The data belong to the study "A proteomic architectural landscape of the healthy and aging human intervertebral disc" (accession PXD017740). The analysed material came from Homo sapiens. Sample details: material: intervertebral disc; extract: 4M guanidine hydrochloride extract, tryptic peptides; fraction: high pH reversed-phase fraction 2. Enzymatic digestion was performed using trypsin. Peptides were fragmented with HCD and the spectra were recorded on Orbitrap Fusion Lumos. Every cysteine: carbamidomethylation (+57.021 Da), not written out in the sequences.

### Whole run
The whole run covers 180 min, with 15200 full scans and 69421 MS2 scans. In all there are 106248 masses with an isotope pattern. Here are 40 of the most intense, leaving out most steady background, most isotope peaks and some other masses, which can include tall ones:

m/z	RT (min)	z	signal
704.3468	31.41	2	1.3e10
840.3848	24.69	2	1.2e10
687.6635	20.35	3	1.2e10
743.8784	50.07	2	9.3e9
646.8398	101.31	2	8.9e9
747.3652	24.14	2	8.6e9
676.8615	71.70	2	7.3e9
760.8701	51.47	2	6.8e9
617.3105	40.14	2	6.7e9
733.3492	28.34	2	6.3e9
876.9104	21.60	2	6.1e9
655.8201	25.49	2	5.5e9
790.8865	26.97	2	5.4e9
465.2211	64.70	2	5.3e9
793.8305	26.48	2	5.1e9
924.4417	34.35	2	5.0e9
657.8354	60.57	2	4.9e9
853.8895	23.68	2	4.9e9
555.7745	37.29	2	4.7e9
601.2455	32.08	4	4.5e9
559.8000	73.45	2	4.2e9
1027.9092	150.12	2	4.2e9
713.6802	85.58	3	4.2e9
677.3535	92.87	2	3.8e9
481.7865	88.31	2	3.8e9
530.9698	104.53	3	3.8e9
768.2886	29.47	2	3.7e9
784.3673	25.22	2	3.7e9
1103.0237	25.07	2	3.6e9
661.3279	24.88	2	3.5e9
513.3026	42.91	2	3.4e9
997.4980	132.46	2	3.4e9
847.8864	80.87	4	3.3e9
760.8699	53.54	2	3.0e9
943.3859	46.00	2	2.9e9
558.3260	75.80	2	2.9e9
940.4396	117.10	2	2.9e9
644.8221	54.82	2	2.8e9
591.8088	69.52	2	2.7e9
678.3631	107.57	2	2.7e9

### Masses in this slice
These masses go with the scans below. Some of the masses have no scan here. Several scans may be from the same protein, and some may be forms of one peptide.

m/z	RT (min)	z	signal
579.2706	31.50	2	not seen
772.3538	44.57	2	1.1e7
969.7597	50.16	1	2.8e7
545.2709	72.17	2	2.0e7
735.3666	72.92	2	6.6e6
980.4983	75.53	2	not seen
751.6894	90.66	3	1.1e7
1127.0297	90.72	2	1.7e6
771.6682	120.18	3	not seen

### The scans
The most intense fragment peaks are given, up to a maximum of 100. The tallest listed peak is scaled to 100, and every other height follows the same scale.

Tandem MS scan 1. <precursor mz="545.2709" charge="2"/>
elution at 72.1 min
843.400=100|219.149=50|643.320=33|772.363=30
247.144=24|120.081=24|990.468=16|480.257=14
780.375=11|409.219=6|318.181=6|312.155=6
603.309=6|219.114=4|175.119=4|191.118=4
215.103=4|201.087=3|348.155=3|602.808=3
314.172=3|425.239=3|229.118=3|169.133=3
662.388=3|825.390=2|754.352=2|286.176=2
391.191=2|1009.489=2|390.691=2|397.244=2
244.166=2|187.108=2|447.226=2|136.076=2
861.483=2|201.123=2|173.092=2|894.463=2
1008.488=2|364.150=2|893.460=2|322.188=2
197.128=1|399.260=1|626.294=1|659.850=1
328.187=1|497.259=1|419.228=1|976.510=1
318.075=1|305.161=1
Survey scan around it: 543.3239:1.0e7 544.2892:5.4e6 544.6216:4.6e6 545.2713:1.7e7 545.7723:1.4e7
Annotated peaks:
ion	m/z
F immonium	120.081
Y immonium	136.076
internal AE-CO	173.092
y1	175.119
internal FA-CO	191.118
internal AE	201.087
internal FA	219.114
a2	219.149
b2	247.144
y2-NH3	305.161
b3	318.181
y2	322.188
internal FAE	348.155
internal AEY	364.150
y3	409.219
a4	419.228
b4	447.226
y4	480.257
y5-NH3	626.294
y5	643.320
y6-H2O	754.352
y6	772.363
y7-H2O	825.390
y7	843.400
y8	990.468
Best match: VFAEYASFR
Est. probability: 99%
Next best: none
Source protein: Angiopoietin-related protein 2 (ANGPTL2, Q9UKU9)

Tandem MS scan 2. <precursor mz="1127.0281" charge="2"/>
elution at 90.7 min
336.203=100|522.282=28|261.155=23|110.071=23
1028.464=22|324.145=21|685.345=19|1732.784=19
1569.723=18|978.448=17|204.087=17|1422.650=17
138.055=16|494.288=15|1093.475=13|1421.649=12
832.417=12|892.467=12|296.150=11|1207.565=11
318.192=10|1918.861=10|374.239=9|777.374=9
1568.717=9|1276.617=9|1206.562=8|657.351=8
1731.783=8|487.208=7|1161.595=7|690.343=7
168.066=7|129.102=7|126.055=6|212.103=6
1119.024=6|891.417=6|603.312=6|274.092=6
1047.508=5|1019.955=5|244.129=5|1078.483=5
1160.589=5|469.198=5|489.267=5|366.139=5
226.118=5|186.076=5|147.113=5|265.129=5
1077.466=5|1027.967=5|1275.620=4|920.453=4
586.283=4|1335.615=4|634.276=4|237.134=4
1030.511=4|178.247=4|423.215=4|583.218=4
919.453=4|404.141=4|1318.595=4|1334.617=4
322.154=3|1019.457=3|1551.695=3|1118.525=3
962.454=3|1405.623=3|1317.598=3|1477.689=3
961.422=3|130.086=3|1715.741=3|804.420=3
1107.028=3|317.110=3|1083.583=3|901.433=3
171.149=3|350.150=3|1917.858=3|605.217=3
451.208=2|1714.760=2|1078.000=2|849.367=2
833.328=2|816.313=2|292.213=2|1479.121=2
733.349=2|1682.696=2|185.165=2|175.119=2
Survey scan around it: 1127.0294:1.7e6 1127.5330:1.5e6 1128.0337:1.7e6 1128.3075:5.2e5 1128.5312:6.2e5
Annotated peaks:
ion	m/z
H immonium	110.071
y1-H2O	129.102
y1-NH3	130.086
y1	147.113
a2	171.149
internal VH	237.134
y2-NH3	244.129
y2	261.155
internal HW-CO	296.150
internal DSN	317.110
b3-H2O	318.192
internal WY-CO	322.154
internal HW	324.145
b3	336.203
internal WY	350.150
y3	374.239
internal DSNS	404.141
internal VHW	423.215
internal HWY	487.208
y4	489.267
a4	494.288
b4	522.282
y5-NH3	586.283
y5	603.312
internal HWYF	634.276
a5	657.351
b5	685.345
y6	690.343
y7	777.374
a6	804.420
b6	832.417
y8	891.417
b7-H2O	901.433
b7	919.453
b7 13C	920.453
y9-NH3	961.422
y9	978.448
y17-NH3²⁺	1019.457
y17-NH3²⁺ 13C	1019.955
y17²⁺	1027.967
b8	1047.508
y10	1093.475
p-NH3²⁺	1118.525
p-NH3²⁺ 13C	1119.024
b9	1160.589
b9 13C	1161.595
y11	1206.562
y11 13C	1207.565
b10	1275.620
y12-NH3	1317.598
y12-NH3 13C	1318.595
y12	1334.617
y12 13C	1335.615
y13	1421.649
y13 13C	1422.650
y14-NH3	1551.695
y14	1568.717
y15-NH3	1714.760
y15	1731.783
y16	1917.858
Best match: VVHWYFSQLDSNSSNDINK
Est. probability: 99%
Next best: none
Source protein: SPARC-related modular calcium-binding protein 1 (SMOC1, Q9H4F8)

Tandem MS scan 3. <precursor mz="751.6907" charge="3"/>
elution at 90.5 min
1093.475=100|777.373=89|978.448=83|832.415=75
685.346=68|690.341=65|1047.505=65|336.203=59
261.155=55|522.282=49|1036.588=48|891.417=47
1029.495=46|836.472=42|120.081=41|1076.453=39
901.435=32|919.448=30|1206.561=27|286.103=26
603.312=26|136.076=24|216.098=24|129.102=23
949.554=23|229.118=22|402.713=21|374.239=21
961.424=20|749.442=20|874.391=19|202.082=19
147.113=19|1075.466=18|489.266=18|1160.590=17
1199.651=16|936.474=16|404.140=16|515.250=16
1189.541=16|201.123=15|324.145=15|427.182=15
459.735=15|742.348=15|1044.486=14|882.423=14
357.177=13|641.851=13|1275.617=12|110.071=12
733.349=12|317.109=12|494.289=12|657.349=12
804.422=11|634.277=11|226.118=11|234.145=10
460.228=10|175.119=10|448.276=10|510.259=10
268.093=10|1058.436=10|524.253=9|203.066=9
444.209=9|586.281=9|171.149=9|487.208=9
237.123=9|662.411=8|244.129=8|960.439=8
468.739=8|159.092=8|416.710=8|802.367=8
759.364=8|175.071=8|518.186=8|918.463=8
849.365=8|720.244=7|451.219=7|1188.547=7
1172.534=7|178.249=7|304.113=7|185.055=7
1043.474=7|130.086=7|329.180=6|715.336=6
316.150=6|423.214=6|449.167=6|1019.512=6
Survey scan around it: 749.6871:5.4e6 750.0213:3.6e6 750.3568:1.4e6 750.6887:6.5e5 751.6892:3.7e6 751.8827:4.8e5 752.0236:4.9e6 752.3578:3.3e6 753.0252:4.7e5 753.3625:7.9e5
The same neutral mass as scan 2, at another charge and at about the same time. Shared peaks include that scan's y4, y5, y6, y7, y8, y9, y10 and y11.
Annotated peaks:
ion	m/z
H immonium	110.071
F immonium	120.081
y1-H2O	129.102
y1-NH3	130.086
Y immonium	136.076
y1	147.113
W immonium	159.092
a2	171.149
internal SS	175.071
internal DS-H2O	185.055
internal LD-CO	201.123
internal SN	202.082
internal DS	203.066
internal SQ	216.098
internal LD	229.118
y2-NH3	244.129
y2	261.155
internal LDS	316.150
internal DSN	317.109
internal HW	324.145
internal SQL	329.180
b3	336.203
internal QLD	357.177
y3	374.239
internal DSNS	404.140
b6²⁺	416.710
internal VHW	423.214
internal SQLD	444.209
b7-H2O²⁺	451.219
b7²⁺	460.228
internal HWY	487.208
y4	489.266
a4	494.289
b8-H2O²⁺	515.250
b4	522.282
b8²⁺	524.253
y5-NH3	586.281
y5	603.312
internal HWYF	634.277
a5	657.349
b5	685.346
y6	690.341
y7-H2O	759.364
y7	777.373
a6	804.422
b6	832.415
y8-NH3	874.391
y8	891.417
b7-H2O	901.435
b7	919.448
y9-H2O	960.439
y9-NH3	961.424
y9	978.448
a8	1019.512
b8-H2O	1029.495
b8	1047.505
y10-H2O	1075.466
y10-NH3	1076.453
y10	1093.475
b9	1160.590
y11-H2O	1188.547
y11-NH3	1189.541
y11	1206.561
b10	1275.617
Best match: VVHWYFSQLDSNSSNDINK
Est. probability: 99%
Next best: none
Source protein: SPARC-related modular calcium-binding protein 1 (SMOC1, Q9H4F8)

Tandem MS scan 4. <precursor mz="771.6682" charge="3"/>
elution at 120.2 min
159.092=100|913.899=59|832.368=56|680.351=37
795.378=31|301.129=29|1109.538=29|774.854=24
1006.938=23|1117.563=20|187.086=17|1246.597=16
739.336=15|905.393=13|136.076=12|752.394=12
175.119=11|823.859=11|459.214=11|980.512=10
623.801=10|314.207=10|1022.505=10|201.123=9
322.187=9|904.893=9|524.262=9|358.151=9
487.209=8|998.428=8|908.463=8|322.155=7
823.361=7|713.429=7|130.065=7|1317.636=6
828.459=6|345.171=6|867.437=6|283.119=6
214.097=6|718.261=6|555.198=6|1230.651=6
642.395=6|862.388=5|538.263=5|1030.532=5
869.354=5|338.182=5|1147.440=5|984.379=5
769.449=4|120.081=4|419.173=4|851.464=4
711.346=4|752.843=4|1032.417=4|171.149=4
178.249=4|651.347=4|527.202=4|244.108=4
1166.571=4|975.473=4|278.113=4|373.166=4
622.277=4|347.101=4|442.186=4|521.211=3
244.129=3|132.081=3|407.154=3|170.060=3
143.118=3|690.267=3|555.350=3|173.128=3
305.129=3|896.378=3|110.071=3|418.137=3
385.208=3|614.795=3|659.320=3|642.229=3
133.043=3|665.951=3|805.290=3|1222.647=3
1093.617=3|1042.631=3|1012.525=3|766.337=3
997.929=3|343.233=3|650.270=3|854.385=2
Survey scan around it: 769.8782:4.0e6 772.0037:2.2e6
Annotated peaks:
ion	m/z
H immonium	110.071
C(cam) immonium	133.043
Y immonium	136.076
W immonium	159.092
y1	175.119
internal GW	244.108
b3-H2O	283.119
b3	301.129
y2	338.182
internal WW-CO	345.171
internal N[+0.9840]AC	347.101
internal WW	373.166
internal LN[+0.9840]GV	385.208
internal N[+0.9840]ACA	418.137
a4	459.214
b4	487.209
y3	524.262
y10-H2O²⁺	614.795
a5	622.277
y10²⁺	623.801
b5	650.270
y11²⁺	659.320
y5	680.351
y12²⁺	739.336
y13-NH3²⁺	766.337
y13²⁺	774.854
y6	795.378
y14-H2O²⁺	823.361
y14-NH3²⁺	823.859
y14²⁺	832.368
y15-H2O²⁺	904.893
y15-NH3²⁺	905.393
y7	908.463
y15²⁺	913.899
y16-H2O²⁺	997.929
y16-NH3²⁺	998.428
y16²⁺	1006.938
y8	1022.505
y9	1109.538
y10	1246.597
y11	1317.636
Best match: GGWWYN[+0.9840]ACAHSNLN[+0.9840]GVWYR
Est. probability: 99%
Next best: none
Source protein: Angiopoietin-related protein 2 (ANGPTL2, Q9UKU9) (or a close relative)

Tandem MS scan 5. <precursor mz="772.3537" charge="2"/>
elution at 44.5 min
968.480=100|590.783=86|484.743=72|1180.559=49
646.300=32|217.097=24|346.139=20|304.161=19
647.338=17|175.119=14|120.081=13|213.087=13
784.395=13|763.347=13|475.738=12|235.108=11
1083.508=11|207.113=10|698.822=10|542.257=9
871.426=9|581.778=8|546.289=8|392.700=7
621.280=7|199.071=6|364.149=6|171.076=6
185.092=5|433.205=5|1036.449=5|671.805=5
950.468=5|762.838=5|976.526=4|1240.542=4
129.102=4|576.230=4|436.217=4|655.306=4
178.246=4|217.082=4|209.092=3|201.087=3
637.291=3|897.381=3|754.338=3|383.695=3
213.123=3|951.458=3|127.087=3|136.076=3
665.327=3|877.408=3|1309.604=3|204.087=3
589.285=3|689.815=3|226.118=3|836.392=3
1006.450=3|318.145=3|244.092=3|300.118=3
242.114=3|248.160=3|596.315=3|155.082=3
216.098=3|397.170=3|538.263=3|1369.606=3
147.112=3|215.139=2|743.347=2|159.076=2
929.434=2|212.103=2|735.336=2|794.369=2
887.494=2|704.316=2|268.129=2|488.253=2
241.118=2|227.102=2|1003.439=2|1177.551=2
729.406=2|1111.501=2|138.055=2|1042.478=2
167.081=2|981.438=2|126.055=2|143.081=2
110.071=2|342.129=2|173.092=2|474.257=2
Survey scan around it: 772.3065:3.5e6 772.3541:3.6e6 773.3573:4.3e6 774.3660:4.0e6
Annotated peaks:
ion	m/z
H immonium	110.071
F immonium	120.081
internal PS-H2O	167.081
y1	175.119
internal PS	185.092
internal SE-H2O	199.071
a2	207.113
internal EP-H2O	209.092
internal PD	213.087
internal TL	215.139
internal SE	217.082
b2-H2O	217.097
internal EP	227.102
b2	235.108
internal DPS	300.118
y2	304.161
internal EPD	342.129
b3-H2O	346.139
b3	364.149
y6-H2O²⁺	383.695
y6²⁺	392.700
internal PDPS	397.170
y3	433.205
y7²⁺	436.217
y8-H2O²⁺	475.738
y8²⁺	484.743
y9²⁺	542.257
y4	546.289
b5	576.230
y10-H2O²⁺	581.778
y10²⁺	590.783
y11-H2O²⁺	646.300
y5	647.338
y11²⁺	655.306
internal PSHTLE	665.327
y12-H2O²⁺	689.815
y12²⁺	698.822
p-H2O²⁺	763.347
y6	784.395
y7	871.426
b8	897.381
y8-H2O	950.468
y8-NH3	951.458
y8	968.480
y9	1083.508
b10	1111.501
y10	1180.559
b11	1240.542
y11	1309.604
Best match: FSEPDPSHTLEER
Est. probability: 99%
Next best: none
Source protein: SPARC-related modular calcium-binding protein 1 (SMOC1, Q9H4F8)

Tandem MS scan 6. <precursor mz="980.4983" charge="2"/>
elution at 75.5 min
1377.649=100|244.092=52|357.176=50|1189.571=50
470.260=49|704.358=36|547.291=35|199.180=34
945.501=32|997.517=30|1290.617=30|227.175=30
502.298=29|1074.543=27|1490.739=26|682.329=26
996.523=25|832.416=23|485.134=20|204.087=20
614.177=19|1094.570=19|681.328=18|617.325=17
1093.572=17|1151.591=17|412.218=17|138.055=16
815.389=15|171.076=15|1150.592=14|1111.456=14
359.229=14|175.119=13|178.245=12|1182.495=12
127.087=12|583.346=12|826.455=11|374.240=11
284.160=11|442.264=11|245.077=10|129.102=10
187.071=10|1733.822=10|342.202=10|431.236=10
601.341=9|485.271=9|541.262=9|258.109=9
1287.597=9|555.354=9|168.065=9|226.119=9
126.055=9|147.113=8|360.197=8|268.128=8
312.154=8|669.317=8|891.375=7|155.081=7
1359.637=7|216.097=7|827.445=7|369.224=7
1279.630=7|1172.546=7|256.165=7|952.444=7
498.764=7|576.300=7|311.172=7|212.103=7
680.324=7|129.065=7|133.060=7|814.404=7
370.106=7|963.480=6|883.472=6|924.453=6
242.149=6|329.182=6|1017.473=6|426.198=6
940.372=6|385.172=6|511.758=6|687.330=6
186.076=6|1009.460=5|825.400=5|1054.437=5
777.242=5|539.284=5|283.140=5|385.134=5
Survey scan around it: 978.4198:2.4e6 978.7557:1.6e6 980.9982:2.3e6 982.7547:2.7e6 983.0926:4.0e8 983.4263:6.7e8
Annotated peaks:
ion	m/z
y1-H2O	129.102
y1	147.113
a2	199.180
internal QS	216.097
b2	227.175
internal QI	242.149
internal N[+0.9840]Q	244.092
internal N[+0.9840]E	245.077
internal QIS-H2O	311.172
internal QIS	329.182
b3	342.202
internal IN[+0.9840]Q	357.176
y3	374.240
a4	442.264
b4	470.260
y4-NH3	485.271
y4	502.298
a5	555.354
b5	583.346
y5	617.325
y12-H2O²⁺	680.324
y6-NH3	687.330
y6	704.358
y7-H2O	814.404
y7-NH3	815.389
y7	832.416
y8	945.501
y9	1074.543
y10-NH3	1172.546
y10	1189.571
y11	1290.617
y12-H2O	1359.637
y12	1377.649
y13	1490.739
y15	1733.822
Best match: IIN[+0.9840]QISTN[+0.9840]EIQSDQNLK
Est. probability: 98%
Next best: none
Source protein: Angiopoietin-related protein 2 (ANGPTL2, Q9UKU9)

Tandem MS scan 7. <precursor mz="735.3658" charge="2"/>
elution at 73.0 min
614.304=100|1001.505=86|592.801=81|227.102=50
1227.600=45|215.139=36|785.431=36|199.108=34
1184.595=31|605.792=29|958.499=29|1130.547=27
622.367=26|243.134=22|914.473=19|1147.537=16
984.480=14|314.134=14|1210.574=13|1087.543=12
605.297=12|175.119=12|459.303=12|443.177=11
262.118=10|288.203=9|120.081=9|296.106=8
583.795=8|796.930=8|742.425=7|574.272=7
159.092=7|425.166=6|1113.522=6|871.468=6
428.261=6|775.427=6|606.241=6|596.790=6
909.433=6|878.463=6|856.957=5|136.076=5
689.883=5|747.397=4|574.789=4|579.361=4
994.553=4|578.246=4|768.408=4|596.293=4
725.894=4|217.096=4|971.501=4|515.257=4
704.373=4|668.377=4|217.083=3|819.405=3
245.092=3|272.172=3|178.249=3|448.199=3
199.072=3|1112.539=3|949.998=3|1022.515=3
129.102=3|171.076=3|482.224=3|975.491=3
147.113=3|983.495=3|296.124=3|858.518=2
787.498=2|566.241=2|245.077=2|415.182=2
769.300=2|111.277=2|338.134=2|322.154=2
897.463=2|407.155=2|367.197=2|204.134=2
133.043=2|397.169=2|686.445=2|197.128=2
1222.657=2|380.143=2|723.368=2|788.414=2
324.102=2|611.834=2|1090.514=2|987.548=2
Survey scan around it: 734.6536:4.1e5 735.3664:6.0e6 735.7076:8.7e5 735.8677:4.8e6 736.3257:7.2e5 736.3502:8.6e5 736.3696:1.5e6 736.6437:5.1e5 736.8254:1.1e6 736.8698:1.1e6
Annotated peaks:
ion	m/z
Y immonium	136.076
y1	175.119
internal ES-H2O	199.072
internal EP-CO	199.108
a2	215.139
internal ES	217.083
internal EP	227.102
b2	243.134
y2	288.203
internal PES-H2O	296.124
internal PES	314.134
internal SEY	380.143
internal EPES	443.177
y3	459.303
y9-H2O²⁺	605.297
y9-NH3²⁺	605.792
internal PESEY	606.241
y9²⁺	614.304
y4	622.367
y5-NH3	768.408
internal PESEYY	769.300
y5	785.431
y6	914.473
y7-H2O	983.495
y7-NH3	984.480
y7	1001.505
y8-H2O	1112.539
y8-NH3	1113.522
y8	1130.547
y9-NH3	1210.574
y9	1227.600
Best match: LEPESEYYK[+43.0058]LR
Est. probability: 90%
Next best: none
Source protein: Angiopoietin-related protein 2 (ANGPTL2, Q9UKU9)

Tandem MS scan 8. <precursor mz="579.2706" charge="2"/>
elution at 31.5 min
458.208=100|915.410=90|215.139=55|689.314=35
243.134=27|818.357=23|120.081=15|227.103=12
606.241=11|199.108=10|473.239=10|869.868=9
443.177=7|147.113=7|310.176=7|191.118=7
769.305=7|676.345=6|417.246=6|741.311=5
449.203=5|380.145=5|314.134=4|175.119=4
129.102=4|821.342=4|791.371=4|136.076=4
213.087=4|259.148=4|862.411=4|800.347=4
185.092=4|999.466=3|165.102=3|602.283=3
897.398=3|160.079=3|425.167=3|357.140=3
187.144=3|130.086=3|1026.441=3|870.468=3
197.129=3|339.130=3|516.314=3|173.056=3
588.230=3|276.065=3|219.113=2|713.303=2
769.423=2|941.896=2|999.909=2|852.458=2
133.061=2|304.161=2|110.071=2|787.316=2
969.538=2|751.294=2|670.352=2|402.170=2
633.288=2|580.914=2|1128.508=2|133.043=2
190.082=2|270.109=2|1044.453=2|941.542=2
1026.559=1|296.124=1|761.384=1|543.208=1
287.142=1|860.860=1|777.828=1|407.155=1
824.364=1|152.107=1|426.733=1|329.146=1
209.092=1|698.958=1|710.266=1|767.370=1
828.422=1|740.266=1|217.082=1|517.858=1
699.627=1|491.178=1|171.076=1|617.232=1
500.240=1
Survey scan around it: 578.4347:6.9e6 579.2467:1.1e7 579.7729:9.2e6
Compared with scan 7, this peptide measures about 312.19 Da lighter. The peaks in common include scan 7's b2. Shifted by that mass: scan 7's y3 to 147.113 (y1 here), y4 to 310.176 (y2 here), y5 to 473.239 (y3 here), y6 to 602.283 (y4 here), y7 to 689.314 (y5 here).
Annotated peaks:
ion	m/z
y1-H2O	129.102
y1-NH3	130.086
Y immonium	136.076
y1	147.113
internal EP-CO	199.108
internal EP-H2O	209.092
a2	215.139
internal ES	217.082
internal EP	227.103
b2	243.134
internal PES-H2O	296.124
y2	310.176
internal PES	314.134
internal SEY	380.145
internal EPES	443.177
y7-H2O²⁺	449.203
y7²⁺	458.208
y3	473.239
internal SEYY	543.208
y4	602.283
internal PESEY	606.241
y5	689.314
internal PESEYY	769.305
y6-H2O	800.347
y6	818.357
y7-H2O	897.398
y7	915.410
y8-H2O	1026.441
y8	1044.453
Best match: LEPESEYYK
Est. probability: 99%
Next best: none
Source protein: Angiopoietin-related protein 2 (ANGPTL2, Q9UKU9)

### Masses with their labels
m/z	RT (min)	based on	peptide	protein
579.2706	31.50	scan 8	LEPESEYYK	ANGPTL2
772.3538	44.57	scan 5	FSEPDPSHTLEER	SMOC1
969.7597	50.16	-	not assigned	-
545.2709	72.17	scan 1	VFAEYASFR	ANGPTL2
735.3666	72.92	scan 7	LEPESEYYK[+43.0058]LR	ANGPTL2
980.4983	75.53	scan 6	IIN[+0.9840]QISTN[+0.9840]EIQSDQNLK	ANGPTL2
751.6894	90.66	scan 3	VVHWYFSQLDSNSSNDINK	SMOC1
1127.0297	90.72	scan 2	VVHWYFSQLDSNSSNDINK	SMOC1
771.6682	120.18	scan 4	GGWWYN[+0.9840]ACAHSNLN[+0.9840]GVWYR	ANGPTL2 (or a close relative)

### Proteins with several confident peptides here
- Scans 1, 4, 6, 7 and 8: 5 peptides of Angiopoietin-related protein 2 (ANGPTL2, Q9UKU9). These scans cover residues 233-249, 377-396 and 436-454 of its 493 residues. 1 of the peptides could also come from a close relative.
- Scans 2, 3 and 5: 2 peptides of SPARC-related modular calcium-binding protein 1 (SMOC1, Q9H4F8). These scans cover residues 350-381 of its 434 residues.